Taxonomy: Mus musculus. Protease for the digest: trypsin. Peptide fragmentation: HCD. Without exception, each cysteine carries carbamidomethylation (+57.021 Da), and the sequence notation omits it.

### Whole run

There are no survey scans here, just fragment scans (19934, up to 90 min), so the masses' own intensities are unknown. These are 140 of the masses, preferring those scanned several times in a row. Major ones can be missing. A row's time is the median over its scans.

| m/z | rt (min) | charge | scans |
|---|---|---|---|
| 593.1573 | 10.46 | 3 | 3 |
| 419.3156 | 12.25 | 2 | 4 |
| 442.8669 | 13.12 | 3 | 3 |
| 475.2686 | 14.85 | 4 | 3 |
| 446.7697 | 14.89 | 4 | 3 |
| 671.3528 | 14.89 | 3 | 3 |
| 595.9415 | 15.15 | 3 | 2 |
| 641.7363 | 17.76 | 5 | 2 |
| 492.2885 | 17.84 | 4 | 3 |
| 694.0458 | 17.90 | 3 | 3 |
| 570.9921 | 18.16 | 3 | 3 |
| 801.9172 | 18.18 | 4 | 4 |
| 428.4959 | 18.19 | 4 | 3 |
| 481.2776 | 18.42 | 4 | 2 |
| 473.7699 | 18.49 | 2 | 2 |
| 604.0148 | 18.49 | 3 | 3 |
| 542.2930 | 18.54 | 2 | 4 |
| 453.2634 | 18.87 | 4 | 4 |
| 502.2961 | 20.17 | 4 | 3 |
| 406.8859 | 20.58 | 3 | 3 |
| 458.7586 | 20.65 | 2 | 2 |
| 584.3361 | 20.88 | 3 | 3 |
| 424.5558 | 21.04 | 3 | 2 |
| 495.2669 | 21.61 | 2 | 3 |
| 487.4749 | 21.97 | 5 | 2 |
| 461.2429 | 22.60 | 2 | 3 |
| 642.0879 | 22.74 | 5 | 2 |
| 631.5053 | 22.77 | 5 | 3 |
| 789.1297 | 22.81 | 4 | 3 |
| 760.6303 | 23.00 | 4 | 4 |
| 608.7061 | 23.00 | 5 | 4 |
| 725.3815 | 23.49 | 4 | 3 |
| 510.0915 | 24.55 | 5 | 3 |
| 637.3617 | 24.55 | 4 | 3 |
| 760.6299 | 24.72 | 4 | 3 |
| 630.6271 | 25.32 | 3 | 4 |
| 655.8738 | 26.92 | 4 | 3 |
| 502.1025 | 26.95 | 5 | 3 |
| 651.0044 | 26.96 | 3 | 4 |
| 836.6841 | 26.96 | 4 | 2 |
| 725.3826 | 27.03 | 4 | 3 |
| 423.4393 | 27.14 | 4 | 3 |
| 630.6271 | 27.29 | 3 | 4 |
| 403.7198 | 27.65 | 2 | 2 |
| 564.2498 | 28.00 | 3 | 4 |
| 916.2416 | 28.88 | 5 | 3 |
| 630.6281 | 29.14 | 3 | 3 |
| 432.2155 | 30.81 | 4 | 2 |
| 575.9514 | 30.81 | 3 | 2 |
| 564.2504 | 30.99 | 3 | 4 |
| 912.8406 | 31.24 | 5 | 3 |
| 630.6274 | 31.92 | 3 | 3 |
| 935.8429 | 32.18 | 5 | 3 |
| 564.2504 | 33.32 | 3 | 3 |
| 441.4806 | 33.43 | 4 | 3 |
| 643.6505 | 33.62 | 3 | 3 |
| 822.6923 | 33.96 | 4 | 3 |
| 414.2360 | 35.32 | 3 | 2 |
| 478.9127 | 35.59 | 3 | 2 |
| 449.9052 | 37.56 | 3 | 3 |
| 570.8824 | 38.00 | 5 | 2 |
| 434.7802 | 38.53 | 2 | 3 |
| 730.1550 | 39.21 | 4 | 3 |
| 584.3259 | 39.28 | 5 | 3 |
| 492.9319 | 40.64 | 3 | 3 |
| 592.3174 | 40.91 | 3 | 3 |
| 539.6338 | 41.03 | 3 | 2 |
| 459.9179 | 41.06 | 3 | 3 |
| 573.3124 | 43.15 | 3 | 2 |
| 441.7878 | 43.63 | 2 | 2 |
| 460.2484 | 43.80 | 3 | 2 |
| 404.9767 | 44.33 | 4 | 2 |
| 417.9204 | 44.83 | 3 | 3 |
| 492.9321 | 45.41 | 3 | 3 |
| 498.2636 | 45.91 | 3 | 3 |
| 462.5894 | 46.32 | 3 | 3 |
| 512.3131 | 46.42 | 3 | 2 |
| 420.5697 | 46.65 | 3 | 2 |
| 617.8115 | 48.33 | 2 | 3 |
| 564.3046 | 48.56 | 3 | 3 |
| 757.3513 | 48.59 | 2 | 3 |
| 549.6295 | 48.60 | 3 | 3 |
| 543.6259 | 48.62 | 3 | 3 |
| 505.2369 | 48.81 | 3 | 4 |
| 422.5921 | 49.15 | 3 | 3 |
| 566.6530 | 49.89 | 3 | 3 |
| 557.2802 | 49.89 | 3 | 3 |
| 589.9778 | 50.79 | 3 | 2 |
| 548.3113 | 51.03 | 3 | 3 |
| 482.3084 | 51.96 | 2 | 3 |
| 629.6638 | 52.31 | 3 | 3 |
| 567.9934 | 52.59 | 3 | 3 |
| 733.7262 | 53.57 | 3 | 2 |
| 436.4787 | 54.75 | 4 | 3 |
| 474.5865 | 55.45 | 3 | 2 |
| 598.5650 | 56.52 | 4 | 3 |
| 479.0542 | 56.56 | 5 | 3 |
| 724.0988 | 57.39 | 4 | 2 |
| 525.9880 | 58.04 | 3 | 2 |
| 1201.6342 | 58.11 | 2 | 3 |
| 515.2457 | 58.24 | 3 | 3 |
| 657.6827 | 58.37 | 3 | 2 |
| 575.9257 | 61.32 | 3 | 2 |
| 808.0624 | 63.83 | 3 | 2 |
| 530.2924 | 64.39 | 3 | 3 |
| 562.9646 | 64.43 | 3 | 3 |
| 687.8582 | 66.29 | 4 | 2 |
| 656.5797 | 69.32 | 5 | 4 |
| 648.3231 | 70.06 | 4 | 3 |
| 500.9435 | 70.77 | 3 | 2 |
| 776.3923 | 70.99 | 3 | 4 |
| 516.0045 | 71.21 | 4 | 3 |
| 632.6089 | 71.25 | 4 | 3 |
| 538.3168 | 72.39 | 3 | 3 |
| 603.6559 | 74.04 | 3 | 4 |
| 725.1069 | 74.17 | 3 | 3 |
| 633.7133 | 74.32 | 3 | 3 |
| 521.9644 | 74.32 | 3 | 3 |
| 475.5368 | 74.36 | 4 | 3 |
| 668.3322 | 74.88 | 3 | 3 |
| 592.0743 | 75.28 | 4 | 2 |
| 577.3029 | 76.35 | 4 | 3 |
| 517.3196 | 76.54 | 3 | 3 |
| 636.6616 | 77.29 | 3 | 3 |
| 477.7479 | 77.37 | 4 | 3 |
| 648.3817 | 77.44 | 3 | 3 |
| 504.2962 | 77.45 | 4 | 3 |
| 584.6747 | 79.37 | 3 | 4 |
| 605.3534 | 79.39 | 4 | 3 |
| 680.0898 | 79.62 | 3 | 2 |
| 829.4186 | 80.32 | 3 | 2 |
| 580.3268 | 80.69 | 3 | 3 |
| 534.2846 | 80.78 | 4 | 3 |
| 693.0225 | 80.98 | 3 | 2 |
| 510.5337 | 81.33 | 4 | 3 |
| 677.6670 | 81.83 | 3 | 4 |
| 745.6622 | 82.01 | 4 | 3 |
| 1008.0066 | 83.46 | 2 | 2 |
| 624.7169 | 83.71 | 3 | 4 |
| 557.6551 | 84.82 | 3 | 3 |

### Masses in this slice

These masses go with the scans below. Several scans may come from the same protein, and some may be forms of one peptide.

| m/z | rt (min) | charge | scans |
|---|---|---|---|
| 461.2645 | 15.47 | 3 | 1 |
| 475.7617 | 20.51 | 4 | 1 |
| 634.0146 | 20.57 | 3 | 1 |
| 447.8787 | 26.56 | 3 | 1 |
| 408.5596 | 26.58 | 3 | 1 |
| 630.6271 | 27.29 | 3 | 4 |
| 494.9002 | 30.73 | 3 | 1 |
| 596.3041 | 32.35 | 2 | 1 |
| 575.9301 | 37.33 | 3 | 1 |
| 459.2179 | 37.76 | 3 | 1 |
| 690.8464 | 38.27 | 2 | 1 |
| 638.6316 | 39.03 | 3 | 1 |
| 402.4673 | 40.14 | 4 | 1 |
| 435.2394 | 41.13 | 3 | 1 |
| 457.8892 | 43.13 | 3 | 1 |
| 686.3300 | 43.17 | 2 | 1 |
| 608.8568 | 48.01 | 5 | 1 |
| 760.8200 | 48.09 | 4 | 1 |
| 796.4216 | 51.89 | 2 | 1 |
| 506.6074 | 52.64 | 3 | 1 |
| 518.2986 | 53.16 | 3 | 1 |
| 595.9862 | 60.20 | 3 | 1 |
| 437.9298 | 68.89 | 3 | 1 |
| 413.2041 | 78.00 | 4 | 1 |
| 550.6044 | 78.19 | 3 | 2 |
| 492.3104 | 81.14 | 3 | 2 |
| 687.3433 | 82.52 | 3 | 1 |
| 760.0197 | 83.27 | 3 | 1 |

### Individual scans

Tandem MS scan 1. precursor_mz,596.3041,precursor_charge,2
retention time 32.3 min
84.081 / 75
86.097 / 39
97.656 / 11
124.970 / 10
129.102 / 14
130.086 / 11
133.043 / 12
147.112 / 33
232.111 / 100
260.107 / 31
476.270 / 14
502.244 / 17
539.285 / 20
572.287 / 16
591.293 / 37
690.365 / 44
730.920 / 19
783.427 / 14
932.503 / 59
Fragment ions: 232.111: a2, 84.081: immonium K-17, 932.503: y7, 690.365: y6, 86.097: immonium L/I, 591.293: y5, 147.112: y1, 260.107: b2, 502.244: b3, 476.270: y4, 129.102: y1-18, 133.043: a1, 130.086: y1-17
Suggested sequence: CVK[+114.0429]VDLSEK, 0.99
Protein: Matrin-3 (Matr3, Q8K310)

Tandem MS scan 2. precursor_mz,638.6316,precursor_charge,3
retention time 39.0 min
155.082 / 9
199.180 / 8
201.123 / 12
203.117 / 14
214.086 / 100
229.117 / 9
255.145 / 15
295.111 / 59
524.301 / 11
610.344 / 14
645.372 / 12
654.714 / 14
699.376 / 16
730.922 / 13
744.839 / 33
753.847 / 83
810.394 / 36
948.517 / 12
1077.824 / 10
Fragment ions: 753.847: y13^2, 295.111: b2, 810.394: y14^2, 744.839: y13-18^2, 255.145: y2, 155.082: int PG
Suggested sequence: FM[+15.9949]LPGDHTQGEK[+114.0429]TSHV, 0.60; or other, 0.40
Protein: Metalloreductase STEAP3 (Steap3, Q8CI59), if the peptide is right

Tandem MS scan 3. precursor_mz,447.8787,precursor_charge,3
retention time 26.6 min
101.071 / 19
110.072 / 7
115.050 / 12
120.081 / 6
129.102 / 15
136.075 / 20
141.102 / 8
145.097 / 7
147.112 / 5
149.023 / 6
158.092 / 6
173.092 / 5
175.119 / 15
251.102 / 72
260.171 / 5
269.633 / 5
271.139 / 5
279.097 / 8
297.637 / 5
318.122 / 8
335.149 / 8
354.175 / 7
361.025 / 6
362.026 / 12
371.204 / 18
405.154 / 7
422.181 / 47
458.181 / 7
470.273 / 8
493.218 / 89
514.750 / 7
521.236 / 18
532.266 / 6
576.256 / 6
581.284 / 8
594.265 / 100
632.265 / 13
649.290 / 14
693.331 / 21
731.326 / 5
Fragment ions: 594.265: y5, 493.218: y4, 251.102: a2, 422.181: y3, 693.331: y6, 136.075: immonium Y, 101.071: immonium Q, 521.236: b3, 371.204: int K[+114.0429]Q, 175.119: y1, 649.290: b4, 632.265: b4-17, 470.273: int K[+114.0429]QV, 335.149: y2, 318.122: y2-17, 279.097: b2, 145.097: int TA-28, 405.154: y3-17, 158.092: y1-17, 532.266: y8^2, 576.256: y5-18, 173.092: int TA, 297.637: y5^2
Suggested sequence: DYK[+114.0429]QVTASCR, 0.99
Protein: Ankyrin repeat and BTB/POZ domain-containing protein 1 (Abtb1, Q99LJ2)

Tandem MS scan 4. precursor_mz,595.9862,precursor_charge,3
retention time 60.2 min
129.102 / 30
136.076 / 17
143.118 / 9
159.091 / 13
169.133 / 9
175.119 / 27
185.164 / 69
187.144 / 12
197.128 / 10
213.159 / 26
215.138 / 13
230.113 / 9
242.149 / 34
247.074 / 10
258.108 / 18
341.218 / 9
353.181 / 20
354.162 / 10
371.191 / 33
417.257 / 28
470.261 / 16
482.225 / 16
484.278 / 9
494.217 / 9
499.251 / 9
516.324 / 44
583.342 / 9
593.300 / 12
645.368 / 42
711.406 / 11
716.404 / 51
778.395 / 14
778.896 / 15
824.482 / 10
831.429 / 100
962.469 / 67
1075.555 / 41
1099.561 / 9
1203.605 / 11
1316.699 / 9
Fragment ions: 831.429: y6, 185.164: a2, 962.469: y7, 716.404: y5, 516.324: y3, 645.368: y4, 1075.555: y8, 242.149: int LQ, 371.191: int LQE, 417.257: y2, 175.119: y1, 213.159: b2, 353.181: int LQE-18, 258.108: int QE, 470.261: b4, 778.896: y12-17^2, 778.395: y12-18^2, 593.300: y9-18^2, 711.406: b6, 1203.605: y9, 824.482: b7, 247.074: int MD, 583.342: b5, 1316.699: y10, 484.278: int LQEL, 499.251: int QELQ, 341.218: b3, 230.113: int QE-28
Suggested sequence: VLQELQLMDAEVK[+114.0429]R, 0.99
Protein: Protein strawberry notch homolog 2 (Sbno2, Q7TNB8)

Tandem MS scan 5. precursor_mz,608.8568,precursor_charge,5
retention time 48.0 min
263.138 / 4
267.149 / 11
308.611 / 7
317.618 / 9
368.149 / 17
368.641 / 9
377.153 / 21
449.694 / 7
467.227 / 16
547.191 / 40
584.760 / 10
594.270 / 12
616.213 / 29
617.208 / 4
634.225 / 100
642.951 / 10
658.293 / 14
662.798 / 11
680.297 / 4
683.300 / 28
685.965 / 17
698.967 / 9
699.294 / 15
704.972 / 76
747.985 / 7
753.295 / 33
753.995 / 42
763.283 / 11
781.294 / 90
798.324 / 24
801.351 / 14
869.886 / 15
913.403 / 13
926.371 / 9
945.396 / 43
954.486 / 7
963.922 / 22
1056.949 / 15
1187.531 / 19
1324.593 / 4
Fragment ions: 634.225: b5, 781.294: b6, 704.972: y16^3, 945.396: y7, 753.995: y17^3, 547.191: b4, 753.295: a6, 616.213: b5-18, 683.300: y5, 798.324: y6, 963.922: y14^2, 1187.531: y8, 685.965: y15^3, 467.227: y3, 699.294: b16^3, 869.886: y12^2, 1056.949: y16^2, 801.351: y11^2, 913.403: y13^2, 594.270: y8^2, 662.798: y9^2, 763.283: b6-18, 642.951: y14^3, 317.618: b5^2, 308.611: b5-18^2, 1324.593: y9
Suggested sequence: CRDDSFFGETSHNYHK[+114.0429]FDSEYER, 0.99
Protein: Matrin-3 (Matr3, Q8K310)

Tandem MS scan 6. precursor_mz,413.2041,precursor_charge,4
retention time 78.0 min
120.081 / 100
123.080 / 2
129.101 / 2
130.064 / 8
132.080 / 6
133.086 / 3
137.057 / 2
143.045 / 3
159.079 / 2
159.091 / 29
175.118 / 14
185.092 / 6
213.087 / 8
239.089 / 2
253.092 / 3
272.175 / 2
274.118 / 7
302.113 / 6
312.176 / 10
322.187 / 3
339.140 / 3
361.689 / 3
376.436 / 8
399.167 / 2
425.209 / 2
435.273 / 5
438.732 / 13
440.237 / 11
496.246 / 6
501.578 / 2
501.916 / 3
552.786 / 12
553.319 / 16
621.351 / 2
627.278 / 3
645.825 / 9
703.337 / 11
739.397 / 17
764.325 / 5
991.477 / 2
Fragment ions: 120.081: immonium F, 159.091: immonium W, 739.397: y5, 553.319: y4, 175.118: y1, 438.732: y6^2, 552.786: y8^2, 440.237: y3, 703.337: y10^2, 312.176: y2, 645.825: y9^2, 376.436: y11^4, 213.087: int PD, 274.118: int DW-28, 496.246: y7^2, 185.092: int PD-28, 302.113: int DW, 253.092: int DH, 361.689: y5-17^2, 627.278: int PDWLD, 501.916: y11^3 M+1, 501.578: y11^3, 399.167: int PDW, 991.477: y7
Suggested sequence: FPDWLDHWLQHR, 0.99
Protein: Metalloreductase STEAP3 (Steap3, Q8CI59)

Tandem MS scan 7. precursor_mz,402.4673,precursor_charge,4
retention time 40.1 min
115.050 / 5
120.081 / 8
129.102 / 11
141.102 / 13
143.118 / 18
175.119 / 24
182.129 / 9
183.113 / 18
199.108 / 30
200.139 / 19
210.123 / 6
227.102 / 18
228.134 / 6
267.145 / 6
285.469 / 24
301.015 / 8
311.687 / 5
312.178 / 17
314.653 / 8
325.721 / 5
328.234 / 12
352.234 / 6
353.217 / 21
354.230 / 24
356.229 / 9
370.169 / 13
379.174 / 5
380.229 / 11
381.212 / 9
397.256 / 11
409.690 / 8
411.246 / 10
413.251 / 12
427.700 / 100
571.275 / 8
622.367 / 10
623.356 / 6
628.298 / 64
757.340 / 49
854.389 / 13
Fragment ions: 427.700: y7^2, 628.298: y5, 757.340: y6, 199.108: int PE-28, 285.469: y7^3, 175.119: y1, 200.139: a2, 227.102: int PE, 312.178: y2, 370.169: y6-18^2, 854.389: y7, 328.234: int IK[+114.0429]-28, 413.251: int GIK[+114.0429], 380.229: b4-18, 622.367: b5-18, 411.246: y3, 356.229: int IK[+114.0429], 381.212: b4-17, 314.653: y5^2, 571.275: y4, 228.134: b2, 210.123: b2-18, 623.356: b5-17, 267.145: b3-18, 379.174: y6^2, 311.687: b5-18^2
Suggested sequence: QVGIK[+114.0429]IPEGCVHR, 0.99
Protein: Protein strawberry notch homolog 2 (Sbno2, Q7TNB8)

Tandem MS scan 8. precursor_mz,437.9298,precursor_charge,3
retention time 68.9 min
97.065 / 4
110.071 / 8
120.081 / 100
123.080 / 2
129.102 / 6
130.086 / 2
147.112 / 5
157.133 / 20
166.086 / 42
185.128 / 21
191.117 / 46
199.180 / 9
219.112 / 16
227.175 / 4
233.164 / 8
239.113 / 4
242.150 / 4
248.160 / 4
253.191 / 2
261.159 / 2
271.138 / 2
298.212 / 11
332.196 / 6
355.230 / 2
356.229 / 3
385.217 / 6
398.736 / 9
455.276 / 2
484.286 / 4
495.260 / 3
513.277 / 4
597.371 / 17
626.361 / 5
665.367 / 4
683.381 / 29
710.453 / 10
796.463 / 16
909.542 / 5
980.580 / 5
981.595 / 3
Fragment ions: 120.081: immonium F, 191.117: a2, 683.381: y6, 185.128: int LA, 157.133: int LA-28, 219.112: b2, 796.463: y7, 298.212: int LAL, 398.736: y7^2, 199.180: int LL-28, 233.164: int FL-28, 110.071: immonium H, 129.102: y1-18, 332.196: b3, 385.217: y3, 626.361: y5, 909.542: y8, 147.112: y1, 980.580: y9, 227.175: int LL, 248.160: y2, 239.113: int HT, 242.150: int LQ, 665.367: y6-18, 513.277: y4, 495.260: y4-18, 355.230: int ALLG, 261.159: int FL, 455.276: y8^2, 130.086: y1-17
Suggested sequence: AFLALLGLQHTK, 0.99
Protein: Ras-responsive element-binding protein 1 (Rreb1, Q3UH06)

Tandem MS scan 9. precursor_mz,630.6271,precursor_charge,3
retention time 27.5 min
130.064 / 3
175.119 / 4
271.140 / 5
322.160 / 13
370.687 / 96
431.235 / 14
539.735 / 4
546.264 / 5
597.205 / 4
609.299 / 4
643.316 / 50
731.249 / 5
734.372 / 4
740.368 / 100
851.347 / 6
Fragment ions: none made
Suggested sequence: not identified

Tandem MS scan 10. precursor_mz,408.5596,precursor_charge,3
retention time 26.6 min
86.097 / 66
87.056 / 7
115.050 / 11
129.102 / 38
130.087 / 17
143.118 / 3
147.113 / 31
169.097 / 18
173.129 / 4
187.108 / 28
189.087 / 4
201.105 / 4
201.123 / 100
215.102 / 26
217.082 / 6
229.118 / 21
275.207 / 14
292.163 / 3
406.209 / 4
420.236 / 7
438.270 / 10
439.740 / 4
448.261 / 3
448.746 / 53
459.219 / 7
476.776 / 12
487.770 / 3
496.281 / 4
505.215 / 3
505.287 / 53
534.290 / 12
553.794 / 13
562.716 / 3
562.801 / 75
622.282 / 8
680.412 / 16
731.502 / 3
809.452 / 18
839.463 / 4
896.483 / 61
Fragment ions: 201.123: int LS, 562.801: y8^2, 86.097: immonium L/I, 896.483: y6, 505.287: y7^2, 448.746: y6^2, 129.102: y1-18, 147.113: y1, 187.108: a2, 215.102: b2, 229.118: int DL, 809.452: y5, 130.087: y1-17, 680.412: y4, 275.207: y2, 553.794: y8-18^2, 438.270: y3, 622.282: int SEK[+114.0429]Y, 459.219: int SEK[+114.0429], 217.082: int SE, 173.129: int LS-28, 406.209: int K[+114.0429]Y, 439.740: y6-18^2, 496.281: y7-18^2, 189.087: int SE-28, 292.163: int YK
Suggested sequence: VDLSEK[+114.0429]YKK, 0.99
Protein: Matrin-3 (Matr3, Q8K310)

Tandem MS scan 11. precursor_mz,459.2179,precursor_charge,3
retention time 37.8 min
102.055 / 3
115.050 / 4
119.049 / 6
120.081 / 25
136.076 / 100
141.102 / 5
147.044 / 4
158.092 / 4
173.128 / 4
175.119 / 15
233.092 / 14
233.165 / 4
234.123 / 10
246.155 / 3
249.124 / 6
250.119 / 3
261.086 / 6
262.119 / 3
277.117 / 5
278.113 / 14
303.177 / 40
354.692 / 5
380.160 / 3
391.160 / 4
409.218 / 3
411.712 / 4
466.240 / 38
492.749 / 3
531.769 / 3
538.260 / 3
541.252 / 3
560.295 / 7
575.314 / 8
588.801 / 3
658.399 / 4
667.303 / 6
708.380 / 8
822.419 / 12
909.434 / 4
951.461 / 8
Fragment ions: 136.076: immonium Y, 303.177: y3, 466.240: y4, 120.081: immonium F, 175.119: y1, 278.113: b2, 822.419: y6, 234.123: int NF-28, 708.380: y5, 951.461: y7, 249.124: int FE-28, 261.086: b2-17, 277.117: int FE, 354.692: y5^2, 391.160: int NFE, 158.092: y1-17, 411.712: y6^2, 246.155: y2, 102.055: immonium E, 250.119: a2, 262.119: int NF, 541.252: y8-17^2
Suggested sequence: YNFENK[+114.0429]YGAR, 0.99
Protein: Protein strawberry notch homolog 2 (Sbno2, Q7TNB8)

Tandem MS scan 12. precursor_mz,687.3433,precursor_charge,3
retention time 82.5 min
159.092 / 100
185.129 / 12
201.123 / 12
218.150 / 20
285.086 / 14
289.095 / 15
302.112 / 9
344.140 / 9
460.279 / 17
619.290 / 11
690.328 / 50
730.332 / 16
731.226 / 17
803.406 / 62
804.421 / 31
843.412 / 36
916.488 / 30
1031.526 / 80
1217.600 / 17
Fragment ions: 159.092: immonium W, 1031.526: y9, 803.406: y7, 690.328: y6, 843.412: b6, 916.488: y8, 218.150: y2, 1217.600: y10, 460.279: y4, 730.332: b5, 289.095: int QC, 201.123: y2-17, 302.112: int WD
Suggested sequence: AK[+114.0429]QCQLWDLLDDLEAK, 0.99
Protein: Ankyrin repeat and BTB/POZ domain-containing protein 1 (Abtb1, Q99LJ2)

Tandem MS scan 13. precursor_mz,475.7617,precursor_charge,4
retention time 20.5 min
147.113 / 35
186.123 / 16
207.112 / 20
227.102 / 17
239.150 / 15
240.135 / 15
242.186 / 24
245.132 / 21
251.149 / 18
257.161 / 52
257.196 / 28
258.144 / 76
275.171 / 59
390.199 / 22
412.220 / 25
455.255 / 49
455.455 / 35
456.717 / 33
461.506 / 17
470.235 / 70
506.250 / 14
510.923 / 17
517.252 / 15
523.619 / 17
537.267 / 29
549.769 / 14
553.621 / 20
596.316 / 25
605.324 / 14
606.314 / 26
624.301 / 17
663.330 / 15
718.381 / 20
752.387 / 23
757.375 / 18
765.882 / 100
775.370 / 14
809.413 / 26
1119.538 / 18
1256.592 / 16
Fragment ions: 765.882: y12^2, 258.144: y2-17, 275.171: y2, 257.161: y2-18, 455.255: b11^3, 147.113: y1, 537.267: y4, 257.196: int KK, 596.316: y14^3, 412.220: int KPEG, 242.186: b2, 390.199: y3, 553.621: y13^3, 1119.538: y8, 757.375: y12-17^2, 624.301: int PEGKPD, 227.102: int PE, 510.923: y12^3, 186.123: int GK
Suggested sequence: IKKPEGKPDQK[+114.0429]FDQK, 0.98
Protein: Matrin-3 (Matr3, Q8K310)

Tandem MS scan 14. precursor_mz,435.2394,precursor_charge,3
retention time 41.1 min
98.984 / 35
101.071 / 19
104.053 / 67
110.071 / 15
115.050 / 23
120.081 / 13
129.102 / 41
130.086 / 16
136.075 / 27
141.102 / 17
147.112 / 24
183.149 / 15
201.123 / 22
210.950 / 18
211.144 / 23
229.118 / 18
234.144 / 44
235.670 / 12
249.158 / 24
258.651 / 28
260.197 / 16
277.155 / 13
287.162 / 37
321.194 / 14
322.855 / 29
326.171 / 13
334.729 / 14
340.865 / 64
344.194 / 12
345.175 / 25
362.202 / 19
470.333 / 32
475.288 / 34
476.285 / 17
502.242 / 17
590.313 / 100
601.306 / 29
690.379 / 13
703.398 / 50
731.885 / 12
Fragment ions: 590.313: y5, 104.053: immonium M, 703.398: y6, 234.144: y2, 129.102: y1-18, 475.288: y4, 601.306: b5, 345.175: y3-17, 147.112: y1, 201.123: int LD-28, 362.202: y3, 101.071: immonium Q, 229.118: int LD, 502.242: b4, 130.086: y1-17, 344.194: y3-18
Suggested sequence: MGK[+114.0429]AVLDLQSK, 0.99
Protein: Protein strawberry notch homolog 2 (Sbno2, Q7TNB8)

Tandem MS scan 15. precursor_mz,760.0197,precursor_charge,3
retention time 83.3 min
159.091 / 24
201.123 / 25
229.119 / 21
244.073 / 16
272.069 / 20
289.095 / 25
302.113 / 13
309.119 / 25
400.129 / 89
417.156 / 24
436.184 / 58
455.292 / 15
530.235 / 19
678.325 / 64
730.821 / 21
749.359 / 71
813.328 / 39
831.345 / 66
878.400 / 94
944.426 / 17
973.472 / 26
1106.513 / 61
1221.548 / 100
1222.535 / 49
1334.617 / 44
Fragment ions: 1221.548: y9, 878.400: y6, 400.129: b3-17, 749.359: y5, 831.345: b6, 678.325: y4, 1106.513: y8, 436.184: y3, 1334.617: y10, 813.328: b6-18, 973.472: y7-18, 201.123: int DL-28, 289.095: b2, 159.091: immonium W, 417.156: b3, 229.119: int DL, 272.069: b2-17, 530.235: b4, 944.426: b7, 302.113: int WD
Suggested sequence: QCQLWDLLDDLEAK[+114.0429]CEK, 0.99
Protein: Ankyrin repeat and BTB/POZ domain-containing protein 1 (Abtb1, Q99LJ2)

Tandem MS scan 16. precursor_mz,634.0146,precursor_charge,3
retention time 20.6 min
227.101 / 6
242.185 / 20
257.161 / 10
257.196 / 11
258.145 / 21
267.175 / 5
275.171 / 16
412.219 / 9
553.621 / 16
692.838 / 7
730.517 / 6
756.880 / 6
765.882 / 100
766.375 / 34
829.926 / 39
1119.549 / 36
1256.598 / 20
Same neutral mass as scan 13, in a different charge state and at about the same time. The peaks in common include scan 13's b2, y2, y8, y12^2 and y13^3.
Fragment ions: 765.882: y12^2, 829.926: y13^2, 1119.549: y8, 258.145: y2-17, 242.185: b2, 275.171: y2, 553.621: y13^3, 257.196: int KK, 257.161: y2-18, 412.219: int KPEG, 756.880: y12-18^2, 227.101: int PE
Suggested sequence: IKKPEGKPDQK[+114.0429]FDQK, 0.90
Protein: Matrin-3 (Matr3, Q8K310)

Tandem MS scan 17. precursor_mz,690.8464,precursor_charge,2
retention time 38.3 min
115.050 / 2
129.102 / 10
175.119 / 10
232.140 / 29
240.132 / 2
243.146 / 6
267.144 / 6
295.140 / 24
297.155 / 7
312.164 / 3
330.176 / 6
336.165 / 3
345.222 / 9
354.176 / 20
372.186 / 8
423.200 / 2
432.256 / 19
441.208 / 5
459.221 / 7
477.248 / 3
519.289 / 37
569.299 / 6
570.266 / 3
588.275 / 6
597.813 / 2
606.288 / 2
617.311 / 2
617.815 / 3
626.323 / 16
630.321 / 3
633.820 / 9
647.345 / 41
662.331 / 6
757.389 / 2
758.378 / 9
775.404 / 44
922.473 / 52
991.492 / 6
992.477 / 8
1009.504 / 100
Fragment ions: 1009.504: y9, 922.473: y8, 775.404: y7, 647.345: y6, 519.289: y5, 232.140: y2, 354.176: b2-18, 432.256: y4, 626.323: y10^2, 175.119: y1, 758.378: y7-17, 345.222: y3, 372.186: b2, 992.477: y9-17, 459.221: b3, 991.492: y9-18, 330.176: int K[+114.0429]S, 588.275: b4-18, 441.208: b3-18, 617.815: y10-17^2, 477.248: int K[+114.0429]SF, 630.321: y6-17, 312.164: int K[+114.0429]S-18, 757.389: y7-18, 606.288: b4
Suggested sequence: [+42.0106]-SK[+114.0429]SFQQSSLGR, 0.99
Protein: Matrin-3 (Matr3, Q8K310)

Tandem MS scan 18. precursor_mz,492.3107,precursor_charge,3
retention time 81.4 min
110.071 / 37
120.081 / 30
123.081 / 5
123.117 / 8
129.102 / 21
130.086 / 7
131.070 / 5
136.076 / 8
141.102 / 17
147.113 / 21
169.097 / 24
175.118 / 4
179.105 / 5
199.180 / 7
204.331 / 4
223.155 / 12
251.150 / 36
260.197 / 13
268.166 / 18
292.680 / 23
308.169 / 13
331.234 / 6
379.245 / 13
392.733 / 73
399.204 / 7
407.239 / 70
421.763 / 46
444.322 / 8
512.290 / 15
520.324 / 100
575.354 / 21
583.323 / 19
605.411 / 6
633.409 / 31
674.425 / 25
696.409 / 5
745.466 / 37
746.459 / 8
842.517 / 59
Fragment ions: 520.324: b5, 407.239: b4, 842.517: y8, 421.763: y8^2, 110.071: immonium H, 745.466: y7, 251.150: b2, 633.409: b6, 674.425: y6, 169.097: int PA, 147.113: y1, 129.102: y1-18, 575.354: y5, 583.323: int PAVMLA, 268.166: int PAV, 141.102: int PA-28, 512.290: int PAVML, 379.245: a4, 308.169: b3, 260.197: y2, 223.155: a2, 444.322: y4, 130.086: y1-17, 399.204: int PAVM, 331.234: y3, 605.411: a6
Suggested sequence: HLGVILPAVMLALK, 0.99
Protein: Stalled ribosome sensor GCN1 (Gcn1, E9PVA8)

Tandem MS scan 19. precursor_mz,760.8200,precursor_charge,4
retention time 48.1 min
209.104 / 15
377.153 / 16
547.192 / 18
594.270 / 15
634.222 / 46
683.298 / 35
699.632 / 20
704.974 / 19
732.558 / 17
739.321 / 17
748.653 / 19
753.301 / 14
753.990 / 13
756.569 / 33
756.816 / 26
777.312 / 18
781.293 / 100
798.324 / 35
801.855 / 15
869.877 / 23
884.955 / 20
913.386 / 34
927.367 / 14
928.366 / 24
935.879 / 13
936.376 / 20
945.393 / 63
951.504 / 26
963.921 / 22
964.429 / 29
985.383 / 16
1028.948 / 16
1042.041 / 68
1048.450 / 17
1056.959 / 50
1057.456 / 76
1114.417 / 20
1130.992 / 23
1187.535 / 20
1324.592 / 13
Same neutral mass as scan 5, at another charge and at about the same time. The peaks in common include scan 5's y8^2, y9, y12^2, y13^2, y14^2, y16^2, y16^3 and y17^3.
Fragment ions: 781.293: b6, 1057.456: y16^2 M+1, 945.393: y7, 1056.959: y16^2, 634.222: b5, 798.324: y6, 683.298: y5, 913.386: y13^2, 756.569: prec-17^4, 964.429: y14^2 M+1, 756.816: prec-17^4 M+1, 928.366: b7, 869.877: y12^2, 963.921: y14^2, 1114.417: b9, 1187.535: y8, 704.974: y16^3, 777.312: b13^2, 547.192: b4, 1048.450: b16^2, 985.383: b8, 594.270: y8^2, 753.301: a6, 927.367: b15^2, 1324.592: y9, 753.990: y17^3
Suggested sequence: CRDDSFFGETSHNYHK[+114.0429]FDSEYER, 0.99
Protein: Matrin-3 (Matr3, Q8K310)

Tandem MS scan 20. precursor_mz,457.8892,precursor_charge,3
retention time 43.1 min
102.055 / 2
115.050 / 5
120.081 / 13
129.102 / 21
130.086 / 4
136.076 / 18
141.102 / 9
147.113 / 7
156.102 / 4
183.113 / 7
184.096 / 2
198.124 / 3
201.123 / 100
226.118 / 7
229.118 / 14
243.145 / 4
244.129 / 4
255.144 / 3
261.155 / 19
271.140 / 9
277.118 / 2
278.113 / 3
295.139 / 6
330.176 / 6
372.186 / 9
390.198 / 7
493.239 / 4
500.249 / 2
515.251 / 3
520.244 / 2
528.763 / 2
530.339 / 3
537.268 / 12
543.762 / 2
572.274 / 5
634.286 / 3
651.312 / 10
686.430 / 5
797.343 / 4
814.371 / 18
Fragment ions: 201.123: a2, 129.102: y1-18, 261.155: y2, 814.371: y6, 136.076: immonium Y, 229.118: b2, 120.081: immonium F, 537.268: y4, 651.312: y5, 372.186: y3-18, 390.198: y3, 147.113: y1, 330.176: int SK[+114.0429], 572.274: y8^2, 244.129: y2-17, 243.145: y2-18, 130.086: y1-17, 797.343: y6-17, 493.239: int SK[+114.0429]Y, 278.113: int YN, 634.286: y5-17, 520.244: y4-17, 528.763: y7^2, 102.055: immonium E, 277.118: int FE
Suggested sequence: DLSK[+114.0429]YNFENK, 0.99
Protein: Protein strawberry notch homolog 2 (Sbno2, Q7TNB8)

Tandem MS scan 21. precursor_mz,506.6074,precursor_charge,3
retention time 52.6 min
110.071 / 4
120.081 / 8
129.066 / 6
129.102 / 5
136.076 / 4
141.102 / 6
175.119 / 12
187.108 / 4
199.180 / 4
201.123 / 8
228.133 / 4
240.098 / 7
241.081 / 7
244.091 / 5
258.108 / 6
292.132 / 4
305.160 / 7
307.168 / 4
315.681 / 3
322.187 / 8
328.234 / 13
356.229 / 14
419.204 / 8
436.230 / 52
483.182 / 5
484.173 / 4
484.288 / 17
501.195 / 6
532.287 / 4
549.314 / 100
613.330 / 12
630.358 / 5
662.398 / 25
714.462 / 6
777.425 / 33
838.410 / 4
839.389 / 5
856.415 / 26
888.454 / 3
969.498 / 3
Fragment ions: 549.314: y4, 436.230: y3, 777.425: y6, 856.415: b6, 662.398: y5, 484.288: b3, 356.229: b2, 328.234: a2, 175.119: y1, 613.330: b4, 322.187: y2, 419.204: y3-17, 120.081: immonium F, 240.098: int QE-18, 305.160: y2-17, 258.108: int QE, 501.195: int QEQD, 839.389: b6-17, 244.091: int QD, 228.133: int IN, 838.410: b6-18, 307.168: b4^2, 532.287: y4-17, 969.498: b7, 888.454: y7-17
Suggested sequence: K[+114.0429]IQEQDIINFR, 0.99
Protein: E3 ubiquitin-protein ligase Topors (Topors, Q80Z37)

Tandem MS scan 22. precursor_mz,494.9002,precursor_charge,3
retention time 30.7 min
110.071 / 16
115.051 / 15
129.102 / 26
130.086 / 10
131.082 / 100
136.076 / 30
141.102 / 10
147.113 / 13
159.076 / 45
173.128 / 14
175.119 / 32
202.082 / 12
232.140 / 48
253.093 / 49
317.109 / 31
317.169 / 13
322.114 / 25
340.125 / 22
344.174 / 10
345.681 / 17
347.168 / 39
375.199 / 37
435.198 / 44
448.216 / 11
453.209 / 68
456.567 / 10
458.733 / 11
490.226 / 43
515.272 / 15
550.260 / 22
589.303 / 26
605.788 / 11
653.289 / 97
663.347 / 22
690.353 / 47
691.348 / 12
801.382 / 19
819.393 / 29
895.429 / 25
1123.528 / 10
Fragment ions: 131.082: a2, 653.289: y5, 159.076: b2, 490.226: y4, 375.199: y3, 175.119: y1, 317.109: int SND, 136.076: immonium Y, 895.429: y6, 448.216: y6^2, 1123.528: y8
Suggested sequence: SASNDLK[+114.0429]YDAER, 0.99
Protein: Protein strawberry notch homolog 2 (Sbno2, Q7TNB8)

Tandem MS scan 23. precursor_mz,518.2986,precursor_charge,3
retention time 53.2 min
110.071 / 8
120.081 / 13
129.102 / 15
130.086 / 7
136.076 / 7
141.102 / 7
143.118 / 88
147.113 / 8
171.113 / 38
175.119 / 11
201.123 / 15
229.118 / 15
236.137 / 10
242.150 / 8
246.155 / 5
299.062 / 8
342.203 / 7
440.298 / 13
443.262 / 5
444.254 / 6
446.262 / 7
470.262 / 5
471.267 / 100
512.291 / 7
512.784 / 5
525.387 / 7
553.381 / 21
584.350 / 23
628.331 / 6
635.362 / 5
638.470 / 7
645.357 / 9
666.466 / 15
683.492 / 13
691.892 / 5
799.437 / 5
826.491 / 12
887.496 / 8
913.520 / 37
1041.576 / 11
Fragment ions: 471.267: y4, 143.118: a2, 171.113: b2, 913.520: y7, 584.350: y5, 229.118: int LD, 201.123: int LD-28, 826.491: y6, 175.119: y1, 1041.576: y8, 236.137: y4^2, 645.357: b11-18^2, 242.150: int LQ, 512.291: prec-18^3, 342.203: int LDL, 691.892: y11^2, 512.784: y8-17^2, 470.262: int LDLQ, 443.262: int SK[+114.0429]L, 246.155: y2
Suggested sequence: AVLDLQSK[+114.0429]LPQAR, 0.99
Protein: Protein strawberry notch homolog 2 (Sbno2, Q7TNB8)

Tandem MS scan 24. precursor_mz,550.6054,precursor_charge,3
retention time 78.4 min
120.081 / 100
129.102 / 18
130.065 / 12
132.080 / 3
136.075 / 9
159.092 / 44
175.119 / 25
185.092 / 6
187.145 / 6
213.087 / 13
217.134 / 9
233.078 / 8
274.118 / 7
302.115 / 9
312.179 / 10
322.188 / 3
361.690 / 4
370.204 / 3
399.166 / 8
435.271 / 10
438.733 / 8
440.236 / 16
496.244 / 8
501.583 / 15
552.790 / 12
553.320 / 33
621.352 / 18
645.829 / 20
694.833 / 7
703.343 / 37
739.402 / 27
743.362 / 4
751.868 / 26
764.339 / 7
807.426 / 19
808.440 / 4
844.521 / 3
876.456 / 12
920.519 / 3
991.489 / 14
The same neutral mass as scan 6, at another charge and at about the same time. The peaks in common include scan 6's y5, y6^2, y7, y7^2, y8^2, y9^2, y10^2 and y11^3.
Fragment ions: 120.081: immonium F, 159.092: immonium W, 703.343: y10^2, 553.320: y4, 739.402: y5, 751.868: y11^2, 175.119: y1, 645.829: y9^2, 440.236: y3, 501.583: y11^3, 991.489: y7, 213.087: int PD, 552.790: y8^2, 876.456: y6, 312.179: y2, 302.115: int DW, 217.134: a2, 438.733: y6^2, 399.166: int PDW, 496.244: y7^2, 274.118: int DW-28, 764.339: int PDWLDH, 694.833: y10-17^2, 185.092: int PD-28, 361.690: y5-17^2, 743.362: y11-17^2, 370.204: y5^2
Suggested sequence: FPDWLDHWLQHR, 0.99
Protein: Metalloreductase STEAP3 (Steap3, Q8CI59)

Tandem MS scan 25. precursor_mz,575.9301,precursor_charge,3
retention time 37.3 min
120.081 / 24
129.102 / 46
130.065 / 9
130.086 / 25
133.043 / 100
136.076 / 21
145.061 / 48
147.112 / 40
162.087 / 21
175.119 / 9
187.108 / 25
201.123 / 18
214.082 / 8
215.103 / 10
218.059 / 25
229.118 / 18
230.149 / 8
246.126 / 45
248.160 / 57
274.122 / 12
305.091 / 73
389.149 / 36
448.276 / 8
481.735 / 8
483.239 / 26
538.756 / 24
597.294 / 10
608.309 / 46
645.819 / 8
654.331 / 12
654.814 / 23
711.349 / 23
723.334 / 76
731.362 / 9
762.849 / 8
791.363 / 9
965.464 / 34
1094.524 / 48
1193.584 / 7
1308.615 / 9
Fragment ions: 133.043: immonium C(cam), 723.334: y6, 305.091: b3, 248.160: y2, 145.061: b2, 1094.524: y8, 608.309: y5, 129.102: y1-18, 246.126: int CL-28, 147.112: y1, 389.149: int CLD, 965.464: y7, 483.239: y7^2, 187.108: int DV-28, 130.086: y1-17, 218.059: int GC, 538.756: y8-18^2, 711.349: y11^2, 654.814: y10^2, 201.123: int SI, 229.118: int LD, 274.122: int CL, 215.103: int DV, 597.294: y9^2, 791.363: y12^2, 1308.615: y10, 448.276: y4, 230.149: y2-18, 1193.584: y9
Suggested sequence: SGCLDVEK[+114.0429]DCSITK, 0.99
Protein: Protein strawberry notch homolog 2 (Sbno2, Q7TNB8)

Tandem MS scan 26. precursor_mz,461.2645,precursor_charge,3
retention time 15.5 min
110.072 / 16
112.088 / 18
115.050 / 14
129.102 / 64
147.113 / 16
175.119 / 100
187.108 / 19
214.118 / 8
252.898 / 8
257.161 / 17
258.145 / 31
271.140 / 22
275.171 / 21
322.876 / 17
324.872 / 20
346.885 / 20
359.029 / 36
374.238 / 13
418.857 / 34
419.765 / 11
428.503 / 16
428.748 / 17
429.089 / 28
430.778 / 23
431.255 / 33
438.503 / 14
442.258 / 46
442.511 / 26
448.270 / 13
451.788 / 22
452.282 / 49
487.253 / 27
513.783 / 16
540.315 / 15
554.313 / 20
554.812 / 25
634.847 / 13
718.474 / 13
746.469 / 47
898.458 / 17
Fragment ions: 129.102: y1-18, 258.145: y2-17, 487.253: y4, 554.812: b9^2 M+1, 275.171: y2, 554.313: b9^2, 257.161: y2-18, 898.458: y8, 513.783: y9^2, 147.113: y1, 448.270: b7^2, 634.847: y10^2
Suggested sequence: IK[+114.0429]KPEGKPDQK, 0.90; or IKKPEGK[+114.0429]PDQK, 0.05
Protein: Matrin-3 (Matr3, Q8K310)

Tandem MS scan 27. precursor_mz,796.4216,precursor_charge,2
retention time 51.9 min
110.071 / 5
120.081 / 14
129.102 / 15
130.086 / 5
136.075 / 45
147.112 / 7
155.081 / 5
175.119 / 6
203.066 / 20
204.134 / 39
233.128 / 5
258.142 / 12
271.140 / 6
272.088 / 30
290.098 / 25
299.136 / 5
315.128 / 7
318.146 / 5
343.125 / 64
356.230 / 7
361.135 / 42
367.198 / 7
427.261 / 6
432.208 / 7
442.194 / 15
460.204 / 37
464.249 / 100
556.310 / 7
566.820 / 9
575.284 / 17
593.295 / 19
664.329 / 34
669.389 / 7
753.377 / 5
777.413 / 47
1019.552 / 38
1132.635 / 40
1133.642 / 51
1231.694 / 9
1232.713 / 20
Fragment ions: 464.249: y4, 343.125: b4-18, 1133.642: y9 M+1, 777.413: y7, 136.075: immonium Y, 361.135: b4, 1132.635: y9, 204.134: y2, 1019.552: y8, 460.204: b5, 664.329: y6, 272.088: b3-18, 290.098: b3, 203.066: b2, 593.295: y5, 575.284: y5-18, 442.194: b5-18, 129.102: y1-18, 1231.694: y10, 566.820: y9^2, 147.112: y1, 356.230: int LK[+114.0429], 556.310: int K[+114.0429]LAE, 432.208: a5, 367.198: y3, 130.086: y1-17, 318.146: int PYG
Suggested sequence: SDSAVLK[+114.0429]LAEPYGK, 0.99
Protein: Matrin-3 (Matr3, Q8K310)

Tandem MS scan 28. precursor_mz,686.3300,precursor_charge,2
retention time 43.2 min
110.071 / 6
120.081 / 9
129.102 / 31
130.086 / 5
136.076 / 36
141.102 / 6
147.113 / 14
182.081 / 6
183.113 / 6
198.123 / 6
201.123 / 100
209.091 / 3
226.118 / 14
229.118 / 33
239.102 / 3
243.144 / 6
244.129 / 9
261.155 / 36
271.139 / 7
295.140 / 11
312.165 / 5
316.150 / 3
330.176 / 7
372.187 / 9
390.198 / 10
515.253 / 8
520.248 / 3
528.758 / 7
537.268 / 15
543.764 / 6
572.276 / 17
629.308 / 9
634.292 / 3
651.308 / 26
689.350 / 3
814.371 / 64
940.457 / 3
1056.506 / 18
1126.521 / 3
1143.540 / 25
The same neutral mass as scan 20, in a different charge state and at about the same time. Shared peaks include scan 20's y1, y2, y3, y4, y5, y6, y7^2 and y8^2.
Fragment ions: 201.123: a2, 814.371: y6, 261.155: y2, 136.076: immonium Y, 229.118: b2, 129.102: y1-18, 651.308: y5, 1143.540: y8, 1056.506: y7, 572.276: y8^2, 537.268: y4, 147.113: y1, 390.198: y3, 244.129: y2-17, 372.187: y3-18, 120.081: immonium F, 528.758: y7^2, 330.176: int SK[+114.0429], 243.144: y2-18, 130.086: y1-17, 312.165: int SK[+114.0429]-18, 316.150: b3, 1126.521: y8-17, 520.248: int K[+114.0429]YN
Suggested sequence: DLSK[+114.0429]YNFENK, 0.99
Protein: Protein strawberry notch homolog 2 (Sbno2, Q7TNB8)

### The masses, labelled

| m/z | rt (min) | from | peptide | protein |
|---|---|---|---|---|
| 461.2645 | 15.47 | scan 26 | IK[+114.0429]KPEGKPDQK (site uncertain) | Matr3 |
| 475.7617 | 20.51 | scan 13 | IKKPEGKPDQK[+114.0429]FDQK | Matr3 |
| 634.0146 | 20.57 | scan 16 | IKKPEGKPDQK[+114.0429]FDQK | Matr3 |
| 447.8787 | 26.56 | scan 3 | DYK[+114.0429]QVTASCR | Abtb1 |
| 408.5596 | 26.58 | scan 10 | VDLSEK[+114.0429]YKK | Matr3 |
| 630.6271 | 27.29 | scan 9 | no label | - |
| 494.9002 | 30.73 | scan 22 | SASNDLK[+114.0429]YDAER | Sbno2 |
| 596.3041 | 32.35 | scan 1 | CVK[+114.0429]VDLSEK | Matr3 |
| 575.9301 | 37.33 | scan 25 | SGCLDVEK[+114.0429]DCSITK | Sbno2 |
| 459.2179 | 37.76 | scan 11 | YNFENK[+114.0429]YGAR | Sbno2 |
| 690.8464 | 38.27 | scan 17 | [+42.0106]-SK[+114.0429]SFQQSSLGR | Matr3 |
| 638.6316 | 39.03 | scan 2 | FM[+15.9949]LPGDHTQGEK[+114.0429]TSHV (uncertain) | Steap3, if the peptide is right |
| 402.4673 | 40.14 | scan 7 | QVGIK[+114.0429]IPEGCVHR | Sbno2 |
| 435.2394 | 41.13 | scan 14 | MGK[+114.0429]AVLDLQSK | Sbno2 |
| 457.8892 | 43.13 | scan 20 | DLSK[+114.0429]YNFENK | Sbno2 |
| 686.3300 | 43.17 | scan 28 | DLSK[+114.0429]YNFENK | Sbno2 |
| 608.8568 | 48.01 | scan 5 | CRDDSFFGETSHNYHK[+114.0429]FDSEYER | Matr3 |
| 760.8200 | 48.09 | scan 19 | CRDDSFFGETSHNYHK[+114.0429]FDSEYER | Matr3 |
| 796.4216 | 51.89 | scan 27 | SDSAVLK[+114.0429]LAEPYGK | Matr3 |
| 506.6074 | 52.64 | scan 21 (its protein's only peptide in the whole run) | K[+114.0429]IQEQDIINFR | Topors (rests on one peptide) |
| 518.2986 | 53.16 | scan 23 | AVLDLQSK[+114.0429]LPQAR | Sbno2 |
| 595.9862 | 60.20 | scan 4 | VLQELQLMDAEVK[+114.0429]R | Sbno2 |
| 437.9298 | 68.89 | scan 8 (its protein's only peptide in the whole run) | AFLALLGLQHTK | Rreb1 (rests on one peptide) |
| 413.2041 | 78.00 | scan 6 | FPDWLDHWLQHR | Steap3 |
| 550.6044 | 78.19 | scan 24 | FPDWLDHWLQHR | Steap3 |
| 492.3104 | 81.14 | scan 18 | HLGVILPAVMLALK | Gcn1 |
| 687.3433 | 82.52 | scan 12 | AK[+114.0429]QCQLWDLLDDLEAK | Abtb1 |
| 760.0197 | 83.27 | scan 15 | QCQLWDLLDDLEAK[+114.0429]CEK | Abtb1 |

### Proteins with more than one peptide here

- Scans 1, 5, 10, 13, 16, 17, 19, 26 and 27: 7 peptides of Matrin-3 (Matr3, Q8K310). These scans cover residues 2-12, 230-252, 477-491, 509-522 and 563-574 of its 846 residues.
- Scans 3, 12 and 15: 3 peptides of Ankyrin repeat and BTB/POZ domain-containing protein 1 (Abtb1, Q99LJ2). These scans cover residues 87-96 and 192-210 of its 478 residues.
- Scans 4, 7, 11, 14, 20, 22, 23, 25 and 28: 8 peptides of Protein strawberry notch homolog 2 (Sbno2, Q7TNB8). These scans cover residues 302-313, 395-410, 885-898, 948-961 and 1199-1225 of its 1349 residues.